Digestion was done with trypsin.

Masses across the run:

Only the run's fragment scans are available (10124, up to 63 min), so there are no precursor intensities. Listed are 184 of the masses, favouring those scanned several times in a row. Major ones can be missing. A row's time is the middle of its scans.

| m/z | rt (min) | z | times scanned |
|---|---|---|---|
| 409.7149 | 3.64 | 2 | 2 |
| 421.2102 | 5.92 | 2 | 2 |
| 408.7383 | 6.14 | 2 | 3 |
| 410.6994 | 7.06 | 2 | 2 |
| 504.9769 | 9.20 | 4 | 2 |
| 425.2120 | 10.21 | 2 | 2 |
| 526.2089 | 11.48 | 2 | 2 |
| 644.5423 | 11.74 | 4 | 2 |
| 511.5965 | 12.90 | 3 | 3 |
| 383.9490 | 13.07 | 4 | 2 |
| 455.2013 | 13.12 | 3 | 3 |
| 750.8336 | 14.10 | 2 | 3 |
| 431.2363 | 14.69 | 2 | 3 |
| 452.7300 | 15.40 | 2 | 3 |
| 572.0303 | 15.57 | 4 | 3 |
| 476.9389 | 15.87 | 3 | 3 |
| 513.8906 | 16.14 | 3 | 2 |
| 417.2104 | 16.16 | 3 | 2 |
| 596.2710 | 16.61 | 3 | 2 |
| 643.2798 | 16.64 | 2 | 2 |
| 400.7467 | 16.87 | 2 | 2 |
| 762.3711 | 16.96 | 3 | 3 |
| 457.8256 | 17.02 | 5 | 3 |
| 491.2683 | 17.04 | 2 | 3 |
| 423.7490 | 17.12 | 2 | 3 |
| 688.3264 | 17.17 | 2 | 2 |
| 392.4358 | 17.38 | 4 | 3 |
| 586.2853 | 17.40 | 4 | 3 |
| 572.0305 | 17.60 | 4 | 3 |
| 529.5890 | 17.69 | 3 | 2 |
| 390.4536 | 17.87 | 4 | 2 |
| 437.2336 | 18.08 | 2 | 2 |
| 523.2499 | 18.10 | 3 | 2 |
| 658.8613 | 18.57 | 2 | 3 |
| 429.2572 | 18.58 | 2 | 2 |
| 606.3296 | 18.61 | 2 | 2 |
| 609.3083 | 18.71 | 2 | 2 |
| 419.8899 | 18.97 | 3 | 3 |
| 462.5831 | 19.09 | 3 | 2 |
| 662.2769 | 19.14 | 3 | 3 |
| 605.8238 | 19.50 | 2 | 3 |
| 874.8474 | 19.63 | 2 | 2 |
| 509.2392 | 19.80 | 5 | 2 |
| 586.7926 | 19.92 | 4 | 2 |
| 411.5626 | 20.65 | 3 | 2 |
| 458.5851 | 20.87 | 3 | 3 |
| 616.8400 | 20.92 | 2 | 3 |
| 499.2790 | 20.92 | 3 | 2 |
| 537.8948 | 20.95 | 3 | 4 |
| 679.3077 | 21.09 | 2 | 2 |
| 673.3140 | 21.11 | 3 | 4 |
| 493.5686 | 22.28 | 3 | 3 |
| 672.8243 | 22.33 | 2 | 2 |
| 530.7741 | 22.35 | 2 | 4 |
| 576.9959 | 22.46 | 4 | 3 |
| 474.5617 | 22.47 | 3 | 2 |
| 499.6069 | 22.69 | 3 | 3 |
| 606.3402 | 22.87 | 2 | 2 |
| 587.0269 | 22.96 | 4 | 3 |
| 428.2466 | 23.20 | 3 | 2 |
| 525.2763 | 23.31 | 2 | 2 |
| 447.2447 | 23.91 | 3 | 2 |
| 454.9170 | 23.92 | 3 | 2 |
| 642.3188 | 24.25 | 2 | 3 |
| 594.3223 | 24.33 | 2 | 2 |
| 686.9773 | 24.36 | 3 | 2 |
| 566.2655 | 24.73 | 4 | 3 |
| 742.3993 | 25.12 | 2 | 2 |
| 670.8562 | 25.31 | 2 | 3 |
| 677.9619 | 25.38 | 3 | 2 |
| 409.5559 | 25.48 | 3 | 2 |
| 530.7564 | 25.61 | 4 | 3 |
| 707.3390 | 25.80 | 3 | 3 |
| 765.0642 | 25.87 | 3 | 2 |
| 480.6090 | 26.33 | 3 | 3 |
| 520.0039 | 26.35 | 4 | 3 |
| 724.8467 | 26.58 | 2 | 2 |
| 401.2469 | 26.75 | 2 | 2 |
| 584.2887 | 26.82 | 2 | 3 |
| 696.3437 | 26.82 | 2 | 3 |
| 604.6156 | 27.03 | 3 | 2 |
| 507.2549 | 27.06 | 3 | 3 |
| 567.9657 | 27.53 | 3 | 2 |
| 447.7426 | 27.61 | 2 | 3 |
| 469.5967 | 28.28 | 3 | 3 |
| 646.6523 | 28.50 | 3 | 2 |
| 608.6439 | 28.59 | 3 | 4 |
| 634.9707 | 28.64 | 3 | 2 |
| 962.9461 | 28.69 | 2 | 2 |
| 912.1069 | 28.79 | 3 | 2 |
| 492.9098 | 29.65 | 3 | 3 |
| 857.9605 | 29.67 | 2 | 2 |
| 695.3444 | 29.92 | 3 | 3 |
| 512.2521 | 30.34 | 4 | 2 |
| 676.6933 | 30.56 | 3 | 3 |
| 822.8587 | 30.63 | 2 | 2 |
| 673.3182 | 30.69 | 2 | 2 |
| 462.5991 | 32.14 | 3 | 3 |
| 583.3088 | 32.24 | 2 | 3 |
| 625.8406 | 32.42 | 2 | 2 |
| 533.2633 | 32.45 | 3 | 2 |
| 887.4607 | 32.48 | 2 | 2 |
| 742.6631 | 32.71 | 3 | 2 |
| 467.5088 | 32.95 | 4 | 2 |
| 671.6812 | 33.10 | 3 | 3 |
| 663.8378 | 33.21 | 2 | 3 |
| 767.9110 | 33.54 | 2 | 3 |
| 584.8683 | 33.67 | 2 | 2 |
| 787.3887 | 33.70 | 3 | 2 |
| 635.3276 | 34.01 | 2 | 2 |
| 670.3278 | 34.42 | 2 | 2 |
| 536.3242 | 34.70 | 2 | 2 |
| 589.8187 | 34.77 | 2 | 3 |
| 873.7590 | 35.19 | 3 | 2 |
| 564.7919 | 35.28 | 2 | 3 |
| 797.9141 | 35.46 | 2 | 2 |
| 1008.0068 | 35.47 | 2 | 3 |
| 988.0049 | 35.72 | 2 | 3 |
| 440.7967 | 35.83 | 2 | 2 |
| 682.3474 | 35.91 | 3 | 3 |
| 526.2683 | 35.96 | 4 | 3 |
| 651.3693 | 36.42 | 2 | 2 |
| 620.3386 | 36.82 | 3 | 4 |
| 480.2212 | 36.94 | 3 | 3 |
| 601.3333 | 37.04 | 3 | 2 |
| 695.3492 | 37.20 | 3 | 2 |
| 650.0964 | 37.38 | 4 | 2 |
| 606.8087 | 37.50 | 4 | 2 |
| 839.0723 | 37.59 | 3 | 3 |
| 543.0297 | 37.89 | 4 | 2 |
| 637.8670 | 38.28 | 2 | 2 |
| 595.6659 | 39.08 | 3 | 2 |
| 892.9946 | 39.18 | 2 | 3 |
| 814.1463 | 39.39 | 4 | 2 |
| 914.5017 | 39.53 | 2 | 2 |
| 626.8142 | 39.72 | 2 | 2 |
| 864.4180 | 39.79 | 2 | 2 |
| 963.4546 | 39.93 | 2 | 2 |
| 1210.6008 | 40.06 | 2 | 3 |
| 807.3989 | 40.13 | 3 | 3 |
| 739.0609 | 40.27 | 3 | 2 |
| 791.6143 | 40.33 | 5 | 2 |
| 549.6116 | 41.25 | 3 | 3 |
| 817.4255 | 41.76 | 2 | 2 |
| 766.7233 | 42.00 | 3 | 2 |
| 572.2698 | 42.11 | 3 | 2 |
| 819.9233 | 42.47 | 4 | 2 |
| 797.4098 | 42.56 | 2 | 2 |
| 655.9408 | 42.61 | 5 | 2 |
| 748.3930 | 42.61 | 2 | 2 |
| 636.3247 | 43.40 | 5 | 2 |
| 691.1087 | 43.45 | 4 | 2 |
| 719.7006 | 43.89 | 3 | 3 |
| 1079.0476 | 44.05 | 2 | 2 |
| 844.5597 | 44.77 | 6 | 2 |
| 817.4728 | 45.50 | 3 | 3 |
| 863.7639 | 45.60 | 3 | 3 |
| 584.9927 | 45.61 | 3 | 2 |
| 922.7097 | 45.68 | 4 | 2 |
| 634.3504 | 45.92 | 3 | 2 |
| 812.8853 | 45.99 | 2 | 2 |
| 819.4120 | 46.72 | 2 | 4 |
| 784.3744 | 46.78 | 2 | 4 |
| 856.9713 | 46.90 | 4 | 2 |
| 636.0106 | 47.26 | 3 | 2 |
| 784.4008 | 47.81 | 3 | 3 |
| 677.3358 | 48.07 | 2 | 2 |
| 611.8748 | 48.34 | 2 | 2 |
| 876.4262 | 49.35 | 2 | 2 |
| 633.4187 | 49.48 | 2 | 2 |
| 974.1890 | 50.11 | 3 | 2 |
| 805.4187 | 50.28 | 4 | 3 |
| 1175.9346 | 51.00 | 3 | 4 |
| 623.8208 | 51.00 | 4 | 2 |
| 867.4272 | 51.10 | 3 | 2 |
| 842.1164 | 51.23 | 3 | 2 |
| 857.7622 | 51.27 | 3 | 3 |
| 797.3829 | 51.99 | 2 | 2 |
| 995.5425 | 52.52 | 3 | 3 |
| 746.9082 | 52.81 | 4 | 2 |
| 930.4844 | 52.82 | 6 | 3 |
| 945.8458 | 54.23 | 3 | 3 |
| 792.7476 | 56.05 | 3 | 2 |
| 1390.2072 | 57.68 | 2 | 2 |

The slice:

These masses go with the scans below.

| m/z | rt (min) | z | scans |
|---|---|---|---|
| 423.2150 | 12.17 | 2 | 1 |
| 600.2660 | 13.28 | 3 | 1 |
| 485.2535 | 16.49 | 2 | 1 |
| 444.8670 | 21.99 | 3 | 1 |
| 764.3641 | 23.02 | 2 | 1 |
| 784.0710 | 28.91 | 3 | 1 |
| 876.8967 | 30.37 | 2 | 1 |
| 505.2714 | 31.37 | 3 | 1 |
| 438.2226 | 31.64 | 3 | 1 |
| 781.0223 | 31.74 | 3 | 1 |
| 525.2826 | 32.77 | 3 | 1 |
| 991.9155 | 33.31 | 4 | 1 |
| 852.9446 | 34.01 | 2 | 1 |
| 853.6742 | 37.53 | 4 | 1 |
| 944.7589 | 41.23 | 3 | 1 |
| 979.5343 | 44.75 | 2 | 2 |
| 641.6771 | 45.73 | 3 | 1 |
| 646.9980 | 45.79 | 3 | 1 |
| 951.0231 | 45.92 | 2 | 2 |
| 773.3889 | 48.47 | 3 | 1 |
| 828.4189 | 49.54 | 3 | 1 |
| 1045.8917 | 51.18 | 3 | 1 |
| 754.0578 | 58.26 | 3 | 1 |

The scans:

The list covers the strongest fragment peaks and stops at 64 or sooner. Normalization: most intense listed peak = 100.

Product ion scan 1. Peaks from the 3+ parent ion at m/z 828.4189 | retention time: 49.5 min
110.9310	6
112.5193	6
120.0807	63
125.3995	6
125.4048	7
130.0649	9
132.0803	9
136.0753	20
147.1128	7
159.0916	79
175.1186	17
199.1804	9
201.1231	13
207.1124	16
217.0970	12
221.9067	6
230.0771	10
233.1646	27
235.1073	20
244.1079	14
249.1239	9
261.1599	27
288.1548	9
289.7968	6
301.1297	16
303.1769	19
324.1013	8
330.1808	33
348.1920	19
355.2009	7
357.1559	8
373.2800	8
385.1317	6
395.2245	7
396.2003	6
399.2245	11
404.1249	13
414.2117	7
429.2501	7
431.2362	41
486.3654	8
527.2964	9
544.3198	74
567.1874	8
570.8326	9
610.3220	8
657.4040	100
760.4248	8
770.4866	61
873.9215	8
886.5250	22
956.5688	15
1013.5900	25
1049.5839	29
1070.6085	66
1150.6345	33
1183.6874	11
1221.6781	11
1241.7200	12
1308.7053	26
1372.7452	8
Fragment annotation: y(1) +R at 175.1186; y(2) +Q at 303.1769; y(3) +Q at 431.2362; y(4) +I at 544.3198; y(5) +L at 657.4040; y(6) +L at 770.4866; y(7) +W at 956.5688; y(8) +G at 1013.5900; y(9) +G at 1070.6085; y(10) +L at 1183.6874; b(2) +IF at 261.1599; b(3) +S at 348.1920; b(5) +VY at 610.3220; y(3)-NH3 at 414.2117; y(4)-NH3 at 527.2964; b(3)-H2O at 330.1808; b(4)-H2O at 429.2501; a(2) at 233.1646; internal FS-CO at 207.1124; internal FS-H2O at 217.0970; internal FS at 235.1073; internal GW at 244.1079; internal GGW at 301.1297; internal YC(cam) at 324.1013; internal C(cam)DQ at 404.1249; internal YC(cam)DQ at 567.1874; F immonium at 120.0807; Y immonium at 136.0753; W immonium at 159.0916
Rank 1: IFSVYC(cam)DQETGLGGWLLIQQR
Confidence: secure, 99%
Other contenders: -

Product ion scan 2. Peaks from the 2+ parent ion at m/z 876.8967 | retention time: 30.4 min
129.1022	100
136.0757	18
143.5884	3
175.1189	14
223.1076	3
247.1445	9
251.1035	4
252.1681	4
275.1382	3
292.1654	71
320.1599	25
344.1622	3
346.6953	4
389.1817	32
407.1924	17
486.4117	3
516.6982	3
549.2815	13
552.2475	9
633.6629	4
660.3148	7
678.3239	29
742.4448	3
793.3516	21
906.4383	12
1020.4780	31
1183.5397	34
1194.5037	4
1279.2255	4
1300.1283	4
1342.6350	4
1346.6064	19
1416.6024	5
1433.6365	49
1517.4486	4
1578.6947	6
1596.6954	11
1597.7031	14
Fragment annotation: y(1) +R at 175.1189; y(4) +TC(cam)I at 549.2815; y(5) +E at 678.3239; y(6) +D at 793.3516; y(7) +L at 906.4383; y(8) +N at 1020.4780; y(9) +Y at 1183.5397; y(10) +Y at 1346.6064; y(11) +S at 1433.6365; y(12) +Y at 1596.6954; b(2) +(cam)-VY at 320.1599; b(3) +S at 407.1924; y(5)-H2O at 660.3148; y(11)-NH3 at 1416.6024; b(3)-H2O at 389.1817; b(4)-H2O at 552.2475; a(1) at 129.1022; a(2) at 292.1654; internal YS-CO at 223.1076; internal YS at 251.1035; Y immonium at 136.0757; y(12) iso1 at 1597.7031
Rank 1: (cam)-VYSYYNLDETC(cam)IR
Confidence: favoured, 75%
Other contenders: -

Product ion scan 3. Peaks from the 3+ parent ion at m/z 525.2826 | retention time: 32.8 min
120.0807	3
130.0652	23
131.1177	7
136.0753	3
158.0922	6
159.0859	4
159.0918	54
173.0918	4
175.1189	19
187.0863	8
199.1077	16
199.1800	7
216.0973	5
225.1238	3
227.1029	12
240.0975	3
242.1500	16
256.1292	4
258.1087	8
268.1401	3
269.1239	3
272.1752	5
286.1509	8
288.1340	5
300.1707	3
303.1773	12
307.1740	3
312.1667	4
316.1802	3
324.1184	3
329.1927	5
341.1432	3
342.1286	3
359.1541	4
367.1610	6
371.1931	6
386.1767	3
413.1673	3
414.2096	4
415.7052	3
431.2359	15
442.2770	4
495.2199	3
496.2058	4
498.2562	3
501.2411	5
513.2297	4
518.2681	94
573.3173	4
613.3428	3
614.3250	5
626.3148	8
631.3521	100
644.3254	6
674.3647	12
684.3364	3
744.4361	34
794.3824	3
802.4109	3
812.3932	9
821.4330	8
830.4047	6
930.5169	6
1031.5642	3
Fragment annotation: y(1) +R at 175.1189; y(2) +Q at 303.1773; y(3) +Q at 431.2359; y(4) +S at 518.2681; y(5) +L at 631.3521; y(5)++ at 316.1802; y(6) +L at 744.4361; y(7) +W at 930.5169; y(8) +T at 1031.5642; b(2) +LQ at 242.1500; b(3) +E at 371.1931; b(6) +TAT at 644.3254; b(7) +W at 830.4047; y(1)-NH3 at 158.0922; y(2)-NH3 at 286.1509; y(3)-NH3 at 414.2096; y(4)-NH3 at 501.2411; y(5)-H2O at 613.3428; y(5)-NH3 at 614.3250; y(5)-H2O++ at 307.1740; b(2)-NH3 at 225.1238; b(6)-H2O at 626.3148; b(7)-H2O at 812.3932; a(7) at 802.4109; internal TA at 173.0918; internal SQ at 216.0973; internal QE-H2O at 240.0975; internal QE at 258.1087; internal WL-CO at 272.1752; internal TW at 288.1340; internal WL at 300.1707; internal QET-H2O at 341.1432; internal QET at 359.1541; W immonium at 159.0918
Rank 1: LQETATWLLSQQR
Confidence: secure, 99%
Other contenders: -

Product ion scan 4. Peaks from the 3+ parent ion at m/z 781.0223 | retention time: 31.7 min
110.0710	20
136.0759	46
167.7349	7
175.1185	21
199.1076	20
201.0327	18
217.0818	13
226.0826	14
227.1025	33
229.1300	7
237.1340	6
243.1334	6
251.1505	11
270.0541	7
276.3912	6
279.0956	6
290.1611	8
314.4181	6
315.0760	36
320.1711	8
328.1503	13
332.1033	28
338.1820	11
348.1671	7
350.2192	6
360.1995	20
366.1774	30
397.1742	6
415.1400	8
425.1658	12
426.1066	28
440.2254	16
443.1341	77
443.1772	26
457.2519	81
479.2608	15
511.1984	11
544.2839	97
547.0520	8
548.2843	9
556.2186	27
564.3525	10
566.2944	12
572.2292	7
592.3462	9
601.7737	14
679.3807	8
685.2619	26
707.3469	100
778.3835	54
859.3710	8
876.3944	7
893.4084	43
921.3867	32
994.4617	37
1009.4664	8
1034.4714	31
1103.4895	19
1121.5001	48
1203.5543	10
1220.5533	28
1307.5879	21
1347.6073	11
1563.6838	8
Fragment annotation: y(1) +R at 175.1185; y(3) +GQ at 360.1995; y(4) +P at 457.2519; y(4)++ at 229.1300; y(5) +S at 544.2839; y(6) +Y at 707.3469; y(7) +A at 778.3835; y(8) +D at 893.4084; y(9) +T at 994.4617; y(11) +PE at 1220.5533; y(12) +S at 1307.5879; b(2) +C(pyrocam)G at 201.0327; b(3) +N at 315.0760; b(4) +Q at 443.1341; b(5) +L at 556.2186; b(6) +E at 685.2619; b(8) +VH at 921.3867; b(9) +L at 1034.4714; b(10) +S at 1121.5001; b(12) +PE at 1347.6073; b(14) +TD at 1563.6838; y(4)-NH3 at 440.2254; y(11)-H2O++ at 601.7737; b(4)-NH3 at 426.1066; b(10)-H2O at 1103.4895; a(4) at 415.1400; internal PE-CO at 199.1076; internal TD at 217.0818; internal PE at 227.1025; internal VH at 237.1340; internal LE at 243.1334; internal HL at 251.1505; internal HLS-H2O at 320.1711; internal PET at 328.1503; internal HLS at 338.1820; internal EVH-H2O at 348.1671; internal VHL at 350.2192; internal EVH at 366.1774; internal PETD at 443.1772; internal LEVH at 479.2608; H immonium at 110.0710; Y immonium at 136.0759
Rank 1: C(pyrocam)GNQLEVHLSPETDAYSPGQR
Confidence: favoured, 75%
Other contenders: -

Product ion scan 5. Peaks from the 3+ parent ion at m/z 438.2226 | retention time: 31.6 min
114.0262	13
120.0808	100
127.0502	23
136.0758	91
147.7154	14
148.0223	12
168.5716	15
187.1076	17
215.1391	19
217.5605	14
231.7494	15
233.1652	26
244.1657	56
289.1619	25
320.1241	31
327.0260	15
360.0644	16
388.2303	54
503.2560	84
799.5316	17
Fragment annotation: y(2) +NR at 289.1619; y(3) +V at 388.2303; y(4) +D at 503.2560; b(3) +GDF at 320.1241; internal IT at 215.1391; F immonium at 120.0808; Y immonium at 136.0758
Rank 1: GDFIITYDVNR
Confidence: probable, 90%
Other contenders: -

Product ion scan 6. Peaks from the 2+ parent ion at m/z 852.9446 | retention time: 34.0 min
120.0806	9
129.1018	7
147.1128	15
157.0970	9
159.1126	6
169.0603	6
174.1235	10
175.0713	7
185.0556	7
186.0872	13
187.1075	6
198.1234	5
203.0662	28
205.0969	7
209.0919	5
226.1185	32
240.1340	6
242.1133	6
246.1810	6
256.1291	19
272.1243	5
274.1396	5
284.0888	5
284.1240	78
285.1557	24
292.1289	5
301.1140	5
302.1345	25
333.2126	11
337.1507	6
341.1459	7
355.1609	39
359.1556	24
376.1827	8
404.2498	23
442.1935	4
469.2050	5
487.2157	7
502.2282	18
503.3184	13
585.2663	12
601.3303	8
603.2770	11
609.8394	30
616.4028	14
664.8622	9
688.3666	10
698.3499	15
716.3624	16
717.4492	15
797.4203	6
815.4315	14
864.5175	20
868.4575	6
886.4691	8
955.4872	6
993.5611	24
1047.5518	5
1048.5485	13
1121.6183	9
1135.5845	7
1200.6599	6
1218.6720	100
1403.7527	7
Fragment annotation: y(1) +K at 147.1128; y(2) +V at 246.1810; y(3) +S at 333.2126; y(4) +A at 404.2498; y(5) +V at 503.3184; y(6) +L at 616.4028; y(7) +T at 717.4492; y(8) +F at 864.5175; y(9) +E at 993.5611; y(10) +Q at 1121.6183; y(11) +P at 1218.6720; y(11)++ at 609.8394; y(13) +GQ at 1403.7527; b(2) +DS at 203.0662; b(3) +V at 302.1345; b(4) +G at 359.1556; b(5) +Q at 487.2157; y(1)-H2O at 129.1018; y(11)-H2O at 1200.6599; y(11)-NH3++ at 601.3303; y(12)-H2O++ at 664.8622; b(2)-H2O at 185.0556; b(3)-H2O at 284.1240; b(4)-H2O at 341.1459; b(5)-H2O at 469.2050; a(2) at 175.0713; a(3) at 274.1396; internal VG at 157.0970; internal SV-CO at 159.1126; internal GQ at 186.0872; internal SV at 187.1075; internal QP-CO at 198.1234; internal QP at 226.1185; internal VGQ at 285.1557; internal PQE-H2O at 337.1507; internal PQE at 355.1609; internal PQEF at 502.2282; internal PQEFT at 603.2770; internal PQEFTL at 716.3624; F immonium at 120.0806
Rank 1: DSVGQPQEFTLVASVK
Confidence: secure, 99%
Other contenders: -

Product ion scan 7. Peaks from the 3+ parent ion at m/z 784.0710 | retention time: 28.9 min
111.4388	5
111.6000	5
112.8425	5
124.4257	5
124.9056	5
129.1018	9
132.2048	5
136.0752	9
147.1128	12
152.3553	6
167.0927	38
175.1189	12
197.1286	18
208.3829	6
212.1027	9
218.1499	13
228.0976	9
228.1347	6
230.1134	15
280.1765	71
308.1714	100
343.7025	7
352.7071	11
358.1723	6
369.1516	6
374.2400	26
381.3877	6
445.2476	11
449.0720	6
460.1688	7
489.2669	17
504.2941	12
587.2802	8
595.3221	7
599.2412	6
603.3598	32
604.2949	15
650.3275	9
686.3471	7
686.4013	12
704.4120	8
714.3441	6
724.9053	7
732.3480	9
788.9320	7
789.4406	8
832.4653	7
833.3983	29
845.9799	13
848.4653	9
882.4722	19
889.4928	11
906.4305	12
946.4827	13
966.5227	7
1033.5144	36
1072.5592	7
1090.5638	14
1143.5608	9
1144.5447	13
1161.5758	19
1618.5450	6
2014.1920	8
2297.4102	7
Fragment annotation: y(1) +K at 147.1128; y(2) +A at 218.1499; y(4) +GV at 374.2400; y(5) +D at 489.2669; y(6) +D at 604.2949; y(7) +Q at 732.3480; y(8) +T at 833.3983; y(9) +L at 946.4827; y(10) +S at 1033.5144; y(11) +Q at 1161.5758; b(2) +H(cam)I at 308.1714; b(4) +PV at 504.2941; b(5) +V at 603.3598; b(6) +T at 704.4120; b(6)++ at 352.7071; b(7) +Q at 832.4653; b(8) +G at 889.4928; b(8)++ at 445.2476; b(10) +SN at 1090.5638; b(11)++ +V at 595.3221; y(1)-H2O at 129.1018; y(7)-H2O at 714.3441; y(11)-H2O at 1143.5608; y(11)-NH3 at 1144.5447; b(6)-H2O at 686.4013; b(6)-H2O++ at 343.7025; b(10)-H2O at 1072.5592; a(1) at 167.0927; a(2) at 280.1765; internal PV at 197.1286; internal TQ-H2O at 212.1027; internal VQ at 228.1347; internal TQ at 230.1134; internal GSNV at 358.1723; internal TQDD at 460.1688
Rank 1: H(cam)IPVVTQGSNVQSLTQDDGVAK
Confidence: uncertain, 50%
Other contenders: (cam)-HIPVVTQGSNVQSLTQDDGVAK [outside chance, 20%]
These differ only in where the modification sits.

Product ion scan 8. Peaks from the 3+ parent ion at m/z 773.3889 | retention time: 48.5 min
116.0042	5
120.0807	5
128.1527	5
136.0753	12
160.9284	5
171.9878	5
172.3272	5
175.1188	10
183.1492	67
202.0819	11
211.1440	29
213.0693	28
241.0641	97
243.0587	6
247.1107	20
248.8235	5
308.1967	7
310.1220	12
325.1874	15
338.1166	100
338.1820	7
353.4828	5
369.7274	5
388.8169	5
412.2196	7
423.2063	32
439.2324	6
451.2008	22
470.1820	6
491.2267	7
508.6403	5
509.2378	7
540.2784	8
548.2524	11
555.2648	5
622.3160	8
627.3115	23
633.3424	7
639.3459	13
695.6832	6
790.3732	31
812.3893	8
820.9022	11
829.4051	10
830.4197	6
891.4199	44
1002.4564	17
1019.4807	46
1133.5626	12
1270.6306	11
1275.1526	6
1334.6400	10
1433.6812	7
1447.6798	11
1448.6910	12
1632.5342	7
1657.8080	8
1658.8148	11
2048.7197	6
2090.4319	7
Fragment annotation: y(1) +R at 175.1188; y(2) +Y at 338.1820; y(3) +T at 439.2324; y(4) +T at 540.2784; y(5) +S at 627.3115; y(6) +Y at 790.3732; y(7) +T at 891.4199; y(8) +Q at 1019.4807; y(12) at 1447.6798; y(14) +PL at 1657.8080; y(14)++ at 829.4051; b(2) +C(pyrocam)P at 241.0641; b(3) +P at 338.1166; b(4) +L at 451.2008; b(5) +P at 548.2524; y(8)-NH3 at 1002.4564; y(14)-NH3++ at 820.9022; a(2) at 213.0693; a(3) at 310.1220; a(4) at 423.2063; internal PL-CO at 183.1492; internal NS at 202.0819; internal PL at 211.1440; internal PPL at 308.1967; internal PLN at 325.1874; internal PLNS at 412.2196; internal PLNSNL at 639.3459; Y immonium at 136.0753; y(12) iso1 at 1448.6910; y(14) iso1 at 1658.8148
Rank 1: C(pyrocam)PPLPLPLNSNLQTYSTTYR
Confidence: favoured, 75%
Other contenders: -

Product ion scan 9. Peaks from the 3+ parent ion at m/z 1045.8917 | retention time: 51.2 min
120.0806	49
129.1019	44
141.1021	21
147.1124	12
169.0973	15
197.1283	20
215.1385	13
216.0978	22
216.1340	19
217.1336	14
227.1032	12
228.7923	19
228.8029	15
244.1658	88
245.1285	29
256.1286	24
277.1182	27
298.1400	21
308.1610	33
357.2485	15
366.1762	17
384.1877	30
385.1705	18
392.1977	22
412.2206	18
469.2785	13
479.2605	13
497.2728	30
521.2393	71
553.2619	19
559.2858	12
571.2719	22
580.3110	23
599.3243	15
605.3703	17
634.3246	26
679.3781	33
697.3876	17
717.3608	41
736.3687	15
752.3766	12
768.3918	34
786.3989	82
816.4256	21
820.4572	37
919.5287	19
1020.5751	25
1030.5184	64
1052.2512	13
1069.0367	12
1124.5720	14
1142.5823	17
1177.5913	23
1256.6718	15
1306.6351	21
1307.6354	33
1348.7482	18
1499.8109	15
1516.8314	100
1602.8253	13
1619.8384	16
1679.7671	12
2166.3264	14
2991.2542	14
Fragment annotation: y(1) +K at 147.1124; y(2) +P at 244.1658; y(3) +L at 357.2485; y(5) +FT at 605.3703; y(7) +SQ at 820.4572; y(8) +V at 919.5287; y(9) +T at 1020.5751; y(12) +SQL at 1348.7482; y(14) +PA at 1516.8314; b(2) +SK at 216.1340; b(8) at 786.3989; b(10) +PF at 1030.5184; b(11) +F at 1177.5913; b(12) +E at 1306.6351; b(15) +ITV at 1619.8384; y(1)-H2O at 129.1019; y(14)-NH3 at 1499.8109; b(8)-H2O at 768.3918; b(14)-NH3++ at 752.3766; b(15)-NH3 at 1602.8253; internal PA-CO at 141.1021; internal PA at 169.0973; internal VP at 197.1283; internal IT at 215.1385; internal SQ at 216.0978; internal PF-CO at 217.1336; internal PE at 227.1032; internal PF at 245.1285; internal PAS at 256.1286; internal FE at 277.1182; internal PEA at 298.1400; internal PASQ at 384.1877; internal PEAS at 385.1705; internal PFF at 392.1977; internal PASQL at 497.2728; internal PFFE at 521.2393; internal PEASSV at 571.2719; internal PFFEI at 634.3246; F immonium at 120.0806; b(12) iso1 at 1307.6354
Rank 1: SKPEASSVPFFEITVPASQLTVSQFTLPK
Confidence: secure, 99%
Other contenders: -

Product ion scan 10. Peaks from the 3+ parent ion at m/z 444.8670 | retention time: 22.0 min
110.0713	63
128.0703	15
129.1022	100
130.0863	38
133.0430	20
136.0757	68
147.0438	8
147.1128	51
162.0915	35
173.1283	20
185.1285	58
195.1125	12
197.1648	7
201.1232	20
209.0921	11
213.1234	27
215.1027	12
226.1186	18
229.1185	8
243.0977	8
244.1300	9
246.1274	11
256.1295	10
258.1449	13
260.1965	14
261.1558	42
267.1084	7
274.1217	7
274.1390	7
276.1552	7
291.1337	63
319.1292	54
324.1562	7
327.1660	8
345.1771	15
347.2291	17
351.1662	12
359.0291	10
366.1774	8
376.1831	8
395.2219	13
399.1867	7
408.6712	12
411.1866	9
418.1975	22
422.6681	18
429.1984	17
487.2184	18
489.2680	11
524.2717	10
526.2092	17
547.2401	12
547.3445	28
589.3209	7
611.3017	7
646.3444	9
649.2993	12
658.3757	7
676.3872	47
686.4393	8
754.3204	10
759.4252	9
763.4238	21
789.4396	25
Fragment annotation: y(1) +K at 147.1128; y(2) +N at 261.1558; y(3) +D at 376.1831; y(4) +L at 489.2680; y(5) +C(cam) at 649.2993; b(2) +(+26)-YE at 319.1292; b(3) +V at 418.1975; b(4) +E at 547.2401; b(6)++ +HC(cam) at 422.6681; y(1)-H2O at 129.1022; y(1)-NH3 at 130.0863; y(2)-NH3 at 244.1300; a(1) at 162.0915; a(2) at 291.1337; internal VEH at 366.1774; internal VEHC(cam) at 526.2092; H immonium at 110.0713; C(cam) immonium at 133.0430; Y immonium at 136.0757
Rank 1: (+26)-YEVEHC(cam)LDNK
Confidence: probable, 90%
Other contenders: -

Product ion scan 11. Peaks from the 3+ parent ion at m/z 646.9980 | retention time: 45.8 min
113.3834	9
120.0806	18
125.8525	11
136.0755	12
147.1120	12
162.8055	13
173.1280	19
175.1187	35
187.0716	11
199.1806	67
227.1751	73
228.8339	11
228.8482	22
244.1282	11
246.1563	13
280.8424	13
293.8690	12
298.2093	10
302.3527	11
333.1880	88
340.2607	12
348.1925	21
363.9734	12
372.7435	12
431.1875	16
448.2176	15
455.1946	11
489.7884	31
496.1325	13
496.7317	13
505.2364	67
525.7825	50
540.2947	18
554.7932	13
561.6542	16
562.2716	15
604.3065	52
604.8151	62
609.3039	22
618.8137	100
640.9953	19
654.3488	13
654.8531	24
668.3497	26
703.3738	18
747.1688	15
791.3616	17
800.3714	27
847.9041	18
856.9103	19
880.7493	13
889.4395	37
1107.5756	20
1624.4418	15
Fragment annotation: y(1) +R at 175.1187; y(2) +A at 246.1563; y(3) +S at 333.1880; y(4) +D at 448.2176; y(5) +G at 505.2364; y(6) +V at 604.3065; y(7) +V at 703.3738; y(9) +GE at 889.4395; y(15)++ at 800.3714; y(16)++ +I at 856.9103; y(17)+++ +L at 609.3039; b(2) +LL at 227.1751; b(3) +I at 340.2607; b(10) at 1107.5756; y(4)-NH3 at 431.1875; y(15)-H2O++ at 791.3616; y(16)-H2O++ at 847.9041; a(2) at 199.1806; precursor-H2O+++ at 640.9953; internal GE at 187.0716; internal IYA at 348.1925; Y immonium at 136.0755
Rank 1: LLIYAILPDGEVVGDSAR plus a calcium ion in place of two protons (+37.947 Da), site not determined
Confidence: probable, 90%
Other contenders: -

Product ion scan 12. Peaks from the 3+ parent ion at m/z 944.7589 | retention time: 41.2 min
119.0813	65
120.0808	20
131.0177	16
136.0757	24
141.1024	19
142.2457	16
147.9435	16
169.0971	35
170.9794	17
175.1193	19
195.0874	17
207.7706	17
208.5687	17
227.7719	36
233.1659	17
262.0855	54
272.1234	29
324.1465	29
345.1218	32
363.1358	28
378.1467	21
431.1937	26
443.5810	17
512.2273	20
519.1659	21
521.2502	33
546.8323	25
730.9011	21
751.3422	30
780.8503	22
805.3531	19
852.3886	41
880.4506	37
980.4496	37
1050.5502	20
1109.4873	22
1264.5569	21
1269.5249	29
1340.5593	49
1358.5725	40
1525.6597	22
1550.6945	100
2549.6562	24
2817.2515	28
Fragment annotation: y(1) +R at 175.1193; y(4) +C(cam)SV at 521.2502; y(6) +TE at 751.3422; y(7) +T at 852.3886; y(8) +Q at 980.4496; y(9) +E at 1109.4873; y(10) +C(cam) at 1269.5249; y(11) +A at 1340.5593; y(13) +PL at 1550.6945; b(2) +TC(cam) at 262.0855; b(3) +T at 363.1358; b(3)-H2O at 345.1218; internal SWHT at 512.2273; F immonium at 120.0808
Rank 1: TC(cam)TLFFSWHTPLAC(cam)EQTTEC(cam)SVR picked at isotope +1
Confidence: secure, 99%
Other contenders: -

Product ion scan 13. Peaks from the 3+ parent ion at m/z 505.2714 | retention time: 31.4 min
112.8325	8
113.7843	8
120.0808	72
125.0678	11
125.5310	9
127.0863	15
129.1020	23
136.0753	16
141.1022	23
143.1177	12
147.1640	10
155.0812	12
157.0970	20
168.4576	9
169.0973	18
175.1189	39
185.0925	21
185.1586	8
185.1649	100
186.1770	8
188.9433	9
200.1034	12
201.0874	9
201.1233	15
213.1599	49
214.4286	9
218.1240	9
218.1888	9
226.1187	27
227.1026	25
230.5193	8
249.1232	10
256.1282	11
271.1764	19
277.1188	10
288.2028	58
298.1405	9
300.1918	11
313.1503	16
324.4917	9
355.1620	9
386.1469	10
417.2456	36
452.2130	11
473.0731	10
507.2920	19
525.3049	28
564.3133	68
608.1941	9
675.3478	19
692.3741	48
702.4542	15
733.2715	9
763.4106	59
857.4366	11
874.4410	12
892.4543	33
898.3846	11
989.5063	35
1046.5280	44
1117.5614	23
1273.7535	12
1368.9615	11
Fragment annotation: y(1) +R at 175.1189; y(2) +L at 288.2028; y(3) +E at 417.2456; y(4) +F at 564.3133; y(5) +Q at 692.3741; y(6) +A at 763.4106; y(7) +E at 892.4543; y(8) +P at 989.5063; y(9) +G at 1046.5280; y(10) +A at 1117.5614; b(2) +VL at 213.1599; b(3) +S at 300.1918; b(6) +PAG at 525.3049; y(2)-NH3 at 271.1764; y(5)-NH3 at 675.3478; y(7)-H2O at 874.4410; b(6)-H2O at 507.2920; a(2) at 185.1649; internal GP-CO at 127.0863; internal PA-CO at 141.1022; internal GP at 155.0812; internal SP-CO at 157.0970; internal PA at 169.0973; internal SP at 185.0925; internal AQ at 200.1034; internal EA at 201.0874; internal LS at 201.1233; internal PAG at 226.1187; internal PE at 227.1026; internal FE-CO at 249.1232; internal SPA at 256.1282; internal FE at 277.1188; internal PEA at 298.1405; internal SPAG at 313.1503; internal AGPE at 355.1620; internal PAGPE at 452.2130; F immonium at 120.0808
Rank 1: VLSPAGPEAQFELR
Confidence: secure, 99%
Other contenders: -

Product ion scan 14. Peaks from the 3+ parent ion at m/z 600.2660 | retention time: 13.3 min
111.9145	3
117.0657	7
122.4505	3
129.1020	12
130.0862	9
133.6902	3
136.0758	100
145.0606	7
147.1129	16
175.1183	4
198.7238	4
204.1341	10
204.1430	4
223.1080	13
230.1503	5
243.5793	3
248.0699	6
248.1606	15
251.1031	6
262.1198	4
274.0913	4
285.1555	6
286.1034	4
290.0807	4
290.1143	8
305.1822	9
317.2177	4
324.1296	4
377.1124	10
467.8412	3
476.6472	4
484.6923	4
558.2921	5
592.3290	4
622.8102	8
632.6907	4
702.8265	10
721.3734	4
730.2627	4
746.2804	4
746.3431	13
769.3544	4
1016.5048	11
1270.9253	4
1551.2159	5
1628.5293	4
Fragment annotation: y(1) +K at 147.1129; y(2) +T at 248.1606; y(6) at 592.3290; y(7) +E at 721.3734; y(9) +TH(cam) at 1016.5048; y(10)++ +V at 558.2921; y(11)++ +E at 622.8102; y(12)++ +C(cam) at 702.8265; y(13)++ +S at 746.3431; b(2) +GS at 145.0606; y(1)-H2O at 129.1020; y(1)-NH3 at 130.0862; y(2)-H2O at 230.1503; b(3)-H2O at 290.1143; a(2) at 117.0657; internal SY-CO at 223.1080; internal SC(cam) at 248.0699; internal SY at 251.1031; internal C(cam)E at 290.0807; internal H(cam)E at 324.1296; internal SC(cam)E at 377.1124; Y immonium at 136.0758
Rank 1: GSYSC(cam)EVTH(cam)EGSTVTK
Confidence: favoured, 70%
Other contenders: -

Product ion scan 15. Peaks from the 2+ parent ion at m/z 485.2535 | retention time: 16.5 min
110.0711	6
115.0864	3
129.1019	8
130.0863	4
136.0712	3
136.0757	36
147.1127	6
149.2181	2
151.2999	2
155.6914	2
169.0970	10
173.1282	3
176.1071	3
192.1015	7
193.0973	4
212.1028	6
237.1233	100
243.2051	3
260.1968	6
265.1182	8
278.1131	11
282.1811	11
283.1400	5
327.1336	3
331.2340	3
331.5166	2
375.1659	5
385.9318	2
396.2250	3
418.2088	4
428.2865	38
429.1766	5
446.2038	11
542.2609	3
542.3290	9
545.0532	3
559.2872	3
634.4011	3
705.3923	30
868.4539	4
Fragment annotation: y(1) +K at 147.1127; y(2) +L at 260.1968; y(3) +A at 331.2340; y(4) +P at 428.2865; y(5) +N at 542.3290; y(6) +Y at 705.3923; y(7) +Y at 868.4539; b(2) +TY at 265.1182; y(1)-H2O at 129.1019; y(1)-NH3 at 130.0863; a(2) at 237.1233; internal PA at 169.0970; internal NP at 212.1028; internal YN at 278.1131; internal PAL at 282.1811; internal NPA at 283.1400; internal YY at 327.1336; internal YNP at 375.1659; internal NPAL at 396.2250; internal YNPA at 446.2038; Y immonium at 136.0757
Rank 1: TYYNPALK
Confidence: secure, 99%
Other contenders: -

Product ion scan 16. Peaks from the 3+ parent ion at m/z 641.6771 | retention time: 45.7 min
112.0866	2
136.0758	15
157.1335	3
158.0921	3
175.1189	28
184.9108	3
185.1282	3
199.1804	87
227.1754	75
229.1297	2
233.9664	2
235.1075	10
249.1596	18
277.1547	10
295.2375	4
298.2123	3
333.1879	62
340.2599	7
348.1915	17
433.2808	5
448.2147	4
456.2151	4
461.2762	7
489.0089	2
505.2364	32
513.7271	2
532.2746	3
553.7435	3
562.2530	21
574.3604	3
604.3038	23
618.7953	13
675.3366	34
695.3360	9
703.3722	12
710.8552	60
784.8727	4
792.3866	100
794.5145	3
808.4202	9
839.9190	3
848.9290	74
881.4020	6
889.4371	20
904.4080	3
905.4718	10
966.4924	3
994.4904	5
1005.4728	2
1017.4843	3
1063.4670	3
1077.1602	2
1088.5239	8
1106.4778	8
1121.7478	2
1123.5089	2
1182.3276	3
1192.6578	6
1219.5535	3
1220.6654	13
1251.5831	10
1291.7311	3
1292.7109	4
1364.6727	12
Relative to scan 11, this peptide measures about 15.96 Da lighter. Recurring here: that scan's b(3), y(1), y(3), y(4), y(5), y(6), y(7) and y(9). Moved by the same mass, divided by the ion's charge: scan 11's y(15)++ to 792.3866, y(16)++ to 848.9290.
Fragment annotation: y(1) +R at 175.1189; y(3) +SA at 333.1879; y(4) +D at 448.2147; y(5) +G at 505.2364; y(6) +V at 604.3038; y(7) +V at 703.3722; y(9) +GE at 889.4371; y(10)++ +D(na) at 513.7271; y(11) +P at 1123.5089; y(11)++ at 562.2530; y(12)++ +L at 618.7953; y(13)++ +I at 675.3366; y(14)++ +A at 710.8552; y(15)++ +Y at 792.3866; y(16)++ +I at 848.9290; y(17)++ +L at 905.4718; b(2) +LL at 227.1754; b(3) +I at 340.2599; b(5) +YA at 574.3604; y(1)-NH3 at 158.0921; y(2)-NH3 at 229.1297; y(11)-NH3 at 1106.4778; y(11)-NH3++ at 553.7435; y(12)-NH3 at 1219.5535; y(16)-H2O++ at 839.9190; a(2) at 199.1804; internal AI-CO at 157.1335; internal AI at 185.1282; internal YA at 235.1075; internal IY-CO at 249.1596; internal IY at 277.1547; internal AIL at 298.2123; internal IYA at 348.1915; internal LIYA at 461.2762; R-NH3 immonium at 112.0866; Y immonium at 136.0758
Rank 1: LLIYAILPDGEVVGDSAR with a sodium ion in place of a proton (+21.982 Da) (unlocalised)
Confidence: probable, 90%
Other contenders: -

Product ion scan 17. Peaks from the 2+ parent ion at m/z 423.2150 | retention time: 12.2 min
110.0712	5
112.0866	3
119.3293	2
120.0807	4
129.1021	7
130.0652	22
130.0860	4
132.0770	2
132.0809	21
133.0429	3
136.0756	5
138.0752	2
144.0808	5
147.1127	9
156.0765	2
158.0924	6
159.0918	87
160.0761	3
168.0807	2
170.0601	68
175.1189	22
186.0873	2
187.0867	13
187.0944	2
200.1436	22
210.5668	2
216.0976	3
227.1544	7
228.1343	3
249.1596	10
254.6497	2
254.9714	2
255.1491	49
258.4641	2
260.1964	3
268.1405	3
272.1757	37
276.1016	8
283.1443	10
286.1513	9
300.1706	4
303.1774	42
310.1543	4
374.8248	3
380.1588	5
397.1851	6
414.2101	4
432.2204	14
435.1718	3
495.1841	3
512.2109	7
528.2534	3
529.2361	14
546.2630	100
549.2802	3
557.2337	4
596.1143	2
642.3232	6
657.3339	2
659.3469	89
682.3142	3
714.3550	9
Fragment annotation: y(1) +R at 175.1189; y(2) +Q at 303.1774; y(5) +ADG at 546.2630; y(6) +I at 659.3469; b(2) +WI at 300.1706; y(1)-NH3 at 158.0924; y(2)-NH3 at 286.1513; y(5)-H2O at 528.2534; y(5)-NH3 at 529.2361; y(6)-NH3 at 642.3232; a(2) at 272.1757; precursor-H2O++ at 414.2101; internal GQ at 186.0873; R-NH3 immonium at 112.0866; W immonium at 159.0918
Rank 1: WIADGQR
Confidence: favoured, 65%
Other contenders: -

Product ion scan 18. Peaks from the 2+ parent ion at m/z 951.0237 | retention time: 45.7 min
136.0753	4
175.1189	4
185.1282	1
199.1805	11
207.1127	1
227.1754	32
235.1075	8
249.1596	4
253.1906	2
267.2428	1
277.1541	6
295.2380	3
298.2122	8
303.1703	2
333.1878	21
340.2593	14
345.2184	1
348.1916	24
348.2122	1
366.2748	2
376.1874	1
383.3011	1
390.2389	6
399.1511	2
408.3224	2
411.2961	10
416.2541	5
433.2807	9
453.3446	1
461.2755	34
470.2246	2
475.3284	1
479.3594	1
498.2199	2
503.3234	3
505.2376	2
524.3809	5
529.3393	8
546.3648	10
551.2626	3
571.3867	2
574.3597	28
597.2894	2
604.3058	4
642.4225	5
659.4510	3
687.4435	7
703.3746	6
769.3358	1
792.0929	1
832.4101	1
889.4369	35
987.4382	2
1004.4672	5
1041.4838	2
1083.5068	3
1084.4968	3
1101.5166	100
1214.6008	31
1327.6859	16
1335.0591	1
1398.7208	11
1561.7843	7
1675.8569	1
Compared with scan 16, this peptide measures about 21.98 Da lighter. Shared peaks include scan 16's b(3), b(5), y(1), y(3), y(5), y(6), y(7) and y(9). Shifted by that mass, divided by the ion's charge: that scan's y(11) to 1101.5166, y(11)++ to 551.2626.
Fragment annotation: y(1) +R at 175.1189; y(3) +SA at 333.1878; y(5) +GD at 505.2376; y(6) +V at 604.3058; y(7) +V at 703.3746; y(8) +E at 832.4101; y(9) +G at 889.4369; y(10) +D at 1004.4672; y(11) +P at 1101.5166; y(11)++ at 551.2626; y(12) +L at 1214.6008; y(13) +I at 1327.6859; y(14) +A at 1398.7208; y(15) +Y at 1561.7843; b(2) +LL at 227.1754; b(3) +I at 340.2593; b(4) +Y at 503.3234; b(5) +A at 574.3597; b(6) +I at 687.4435; y(10)-NH3 at 987.4382; y(11)-H2O at 1083.5068; y(11)-NH3 at 1084.4968; a(2) at 199.1805; a(4) at 475.3284; a(5) at 546.3648; a(6) at 659.4510; internal AI at 185.1282; internal YA-CO at 207.1127; internal YA at 235.1075; internal IY-CO at 249.1596; internal IY at 277.1541; internal AIL at 298.2122; internal IYA at 348.1916; internal LIY at 390.2389; internal PDGE at 399.1511; internal LIYA at 461.2755; internal PDGEV at 498.2199; internal PDGEVV at 597.2894; Y immonium at 136.0753
Rank 1: LLIYAILPDGEVVGDSAR
Confidence: secure, 99%
Other contenders: -

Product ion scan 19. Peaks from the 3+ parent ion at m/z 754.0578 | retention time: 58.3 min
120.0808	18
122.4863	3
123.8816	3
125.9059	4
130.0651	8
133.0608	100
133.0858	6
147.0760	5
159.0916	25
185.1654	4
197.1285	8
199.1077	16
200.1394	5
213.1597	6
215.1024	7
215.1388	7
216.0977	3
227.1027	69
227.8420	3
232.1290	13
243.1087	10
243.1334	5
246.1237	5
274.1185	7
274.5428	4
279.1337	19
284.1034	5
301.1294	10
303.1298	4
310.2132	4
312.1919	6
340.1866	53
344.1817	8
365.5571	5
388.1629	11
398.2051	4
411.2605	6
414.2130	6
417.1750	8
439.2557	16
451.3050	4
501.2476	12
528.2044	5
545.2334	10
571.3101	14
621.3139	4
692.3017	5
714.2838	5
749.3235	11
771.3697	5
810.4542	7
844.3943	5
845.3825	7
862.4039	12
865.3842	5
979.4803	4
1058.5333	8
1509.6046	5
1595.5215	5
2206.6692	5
Fragment annotation: y(1) +N at 133.0608; y(2) +V at 232.1290; y(5) +PEL at 571.3101; b(3) +SSQ at 303.1298; b(4) +N at 417.1750; b(5) +Q at 545.2334; b(6) +F at 692.3017; b(7) +G at 749.3235; b(8) +I at 862.4039; y(2)-NH3 at 215.1024; b(5)-NH3 at 528.2044; b(8)-H2O at 844.3943; b(8)-NH3 at 845.3825; b(10)-H2O at 1058.5333; a(2) at 147.0760; internal IPE at 340.1866; internal SWN at 388.1629; internal WNI at 414.2130; internal PELV at 439.2557; internal LSWN at 501.2476; F immonium at 120.0808; W immonium at 159.0916
Rank 1: SSQNQFGILTLSWNIPELVN
Confidence: probable, 90%
Other contenders: -

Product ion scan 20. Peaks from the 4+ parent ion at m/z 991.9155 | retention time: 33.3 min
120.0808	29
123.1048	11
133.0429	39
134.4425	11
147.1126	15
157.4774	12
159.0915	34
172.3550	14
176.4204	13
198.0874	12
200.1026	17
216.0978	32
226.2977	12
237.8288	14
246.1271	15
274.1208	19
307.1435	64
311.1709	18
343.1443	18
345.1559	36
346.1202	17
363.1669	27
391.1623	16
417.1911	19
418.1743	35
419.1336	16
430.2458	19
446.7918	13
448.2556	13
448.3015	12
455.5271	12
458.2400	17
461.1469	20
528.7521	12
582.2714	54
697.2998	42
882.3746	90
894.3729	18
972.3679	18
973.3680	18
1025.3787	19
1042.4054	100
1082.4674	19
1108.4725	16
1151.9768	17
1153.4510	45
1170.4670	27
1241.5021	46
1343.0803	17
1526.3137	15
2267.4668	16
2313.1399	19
Fragment annotation: no ion series assigned
Rank 1: not identified

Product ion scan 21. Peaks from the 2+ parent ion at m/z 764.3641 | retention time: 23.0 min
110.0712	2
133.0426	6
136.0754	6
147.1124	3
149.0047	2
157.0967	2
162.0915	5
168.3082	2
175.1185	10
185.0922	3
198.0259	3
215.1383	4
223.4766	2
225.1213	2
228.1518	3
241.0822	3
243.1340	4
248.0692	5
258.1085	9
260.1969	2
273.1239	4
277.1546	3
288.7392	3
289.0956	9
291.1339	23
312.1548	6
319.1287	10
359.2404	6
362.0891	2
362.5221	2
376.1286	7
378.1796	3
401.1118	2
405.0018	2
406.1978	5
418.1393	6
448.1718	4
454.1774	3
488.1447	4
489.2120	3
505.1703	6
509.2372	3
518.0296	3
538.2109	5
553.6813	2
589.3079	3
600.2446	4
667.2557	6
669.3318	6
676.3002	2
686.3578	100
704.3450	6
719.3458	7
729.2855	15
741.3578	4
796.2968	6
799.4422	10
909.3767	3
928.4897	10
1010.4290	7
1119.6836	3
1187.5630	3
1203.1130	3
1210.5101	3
Fragment annotation: y(1) +R at 175.1185; y(5) at 589.3079; y(6) +P at 686.3578; y(7) +I at 799.4422; y(8) +E at 928.4897; b(2) +(pyro)-QI at 225.1213; b(3) +S at 312.1548; b(5) +C(cam)Q at 600.2446; b(6) +E at 729.2855; y(6)-NH3 at 669.3318; b(4)-H2O at 454.1774; internal EI-CO at 215.1383; internal EI at 243.1340; internal SC(cam) at 248.0692; internal QE at 258.1085; internal C(cam)Q at 289.0956; internal SC(cam)Q at 376.1286; internal C(cam)QE at 418.1393; internal ISC(cam)Q at 489.2120; internal SC(cam)QE at 505.1703; C(cam) immonium at 133.0426
Rank 1: (pyro)-QISC(cam)QEIPGQQTR
Confidence: secure, 99%
Other contenders: -

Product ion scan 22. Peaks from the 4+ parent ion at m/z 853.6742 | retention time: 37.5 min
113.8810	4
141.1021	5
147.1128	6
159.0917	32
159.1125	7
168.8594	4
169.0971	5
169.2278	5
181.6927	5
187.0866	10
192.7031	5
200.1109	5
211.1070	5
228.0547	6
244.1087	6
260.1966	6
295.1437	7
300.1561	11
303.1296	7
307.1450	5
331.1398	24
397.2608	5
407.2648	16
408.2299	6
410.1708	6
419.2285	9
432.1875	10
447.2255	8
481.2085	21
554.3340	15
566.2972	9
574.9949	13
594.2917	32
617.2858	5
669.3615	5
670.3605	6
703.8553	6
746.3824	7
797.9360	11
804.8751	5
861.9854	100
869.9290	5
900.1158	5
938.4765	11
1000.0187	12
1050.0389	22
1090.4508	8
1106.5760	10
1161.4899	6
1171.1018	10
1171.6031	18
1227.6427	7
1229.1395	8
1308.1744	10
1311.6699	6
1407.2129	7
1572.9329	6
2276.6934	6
Fragment annotation: y(1) +K at 147.1128; y(15)++ at 861.9854; y(15)+++ at 574.9949; y(18)++ +TC(cam)D at 1050.0389; y(19)++ +I at 1106.5760; y(20)++ +E at 1171.1018; y(21)++ +I at 1227.6427; b(3) +SGW at 331.1398; b(4) +T at 432.1875; W immonium at 159.0917; y(20)++ iso1 at 1171.6031
Rank 1: SGWTPAPTC(cam)IEITC(cam)DPPRIPNGVYRPELSK
Confidence: probable, 90%
Other contenders: -

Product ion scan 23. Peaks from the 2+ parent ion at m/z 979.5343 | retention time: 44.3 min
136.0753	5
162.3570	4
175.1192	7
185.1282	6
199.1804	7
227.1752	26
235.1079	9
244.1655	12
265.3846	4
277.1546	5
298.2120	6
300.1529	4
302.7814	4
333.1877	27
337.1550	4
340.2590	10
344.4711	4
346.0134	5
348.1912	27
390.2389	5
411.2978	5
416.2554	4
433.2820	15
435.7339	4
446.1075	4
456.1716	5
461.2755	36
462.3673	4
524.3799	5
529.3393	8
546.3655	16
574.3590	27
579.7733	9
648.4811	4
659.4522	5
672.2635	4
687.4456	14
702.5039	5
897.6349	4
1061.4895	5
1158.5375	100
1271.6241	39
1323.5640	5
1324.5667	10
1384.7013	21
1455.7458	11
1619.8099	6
Fragment annotation: y(1) +R at 175.1192; y(3) +SA at 333.1877; y(10) at 1061.4895; y(11) +P at 1158.5375; y(11)++ at 579.7733; y(12) +L at 1271.6241; y(13) +I at 1384.7013; y(14) +A at 1455.7458; b(2) +LL at 227.1752; b(3) +I at 340.2590; b(5) +YA at 574.3590; b(6) +I at 687.4456; a(2) at 199.1804; a(5) at 546.3655; a(6) at 659.4522; internal AI at 185.1282; internal YA at 235.1079; internal IY at 277.1546; internal AIL at 298.2120; internal IYA at 348.1912; internal LIY at 390.2389; internal LIYA at 461.2755; Y immonium at 136.0753
Rank 1: LLIYAILPDGEVVGD(cam)SAR
Confidence: outside chance, 25%
Other contenders: LLIYAILPD(cam)GEVVGDSAR [outside chance, 25%]; LLIYAILPDGE(cam)VVGDSAR [outside chance, 20%]
These differ only in where the modification sits.

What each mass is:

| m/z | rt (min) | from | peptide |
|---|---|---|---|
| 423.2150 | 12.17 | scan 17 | WIADGQR (uncertain) |
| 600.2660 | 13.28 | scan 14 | GSYSC(cam)EVTH(cam)EGSTVTK (uncertain) |
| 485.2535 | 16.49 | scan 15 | TYYNPALK |
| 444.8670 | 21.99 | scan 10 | (+26)-YEVEHC(cam)LDNK |
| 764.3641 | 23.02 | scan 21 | (pyro)-QISC(cam)QEIPGQQTR |
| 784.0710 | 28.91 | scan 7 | H(cam)IPVVTQGSNVQSLTQDDGVAK (uncertain) |
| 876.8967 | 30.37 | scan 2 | (cam)-VYSYYNLDETC(cam)IR (uncertain) |
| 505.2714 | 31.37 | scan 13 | VLSPAGPEAQFELR |
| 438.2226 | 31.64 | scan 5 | GDFIITYDVNR |
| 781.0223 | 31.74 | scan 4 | C(pyrocam)GNQLEVHLSPETDAYSPGQR (uncertain) |
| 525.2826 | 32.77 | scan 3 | LQETATWLLSQQR |
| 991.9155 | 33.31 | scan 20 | no label |
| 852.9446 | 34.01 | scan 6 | DSVGQPQEFTLVASVK |
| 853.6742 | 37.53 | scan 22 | SGWTPAPTC(cam)IEITC(cam)DPPRIPNGVYRPELSK |
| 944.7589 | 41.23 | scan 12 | TC(cam)TLFFSWHTPLAC(cam)EQTTEC(cam)SVR picked at isotope +1 |
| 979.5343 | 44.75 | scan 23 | LLIYAILPDGEVVGD(cam)SAR (only a guess) |
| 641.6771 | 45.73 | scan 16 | LLIYAILPDGEVVGDSAR + a sodium ion in place of a proton (+21.982 Da) (site open) |
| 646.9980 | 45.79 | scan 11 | LLIYAILPDGEVVGDSAR, carrying a calcium ion in place of two protons (+37.947 Da) at an undetermined site |
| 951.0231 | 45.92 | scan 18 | LLIYAILPDGEVVGDSAR |
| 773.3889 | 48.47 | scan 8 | C(pyrocam)PPLPLPLNSNLQTYSTTYR (uncertain) |
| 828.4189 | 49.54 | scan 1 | IFSVYC(cam)DQETGLGGWLLIQQR |
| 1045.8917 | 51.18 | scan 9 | SKPEASSVPFFEITVPASQLTVSQFTLPK |
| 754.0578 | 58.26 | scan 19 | SSQNQFGILTLSWNIPELVN |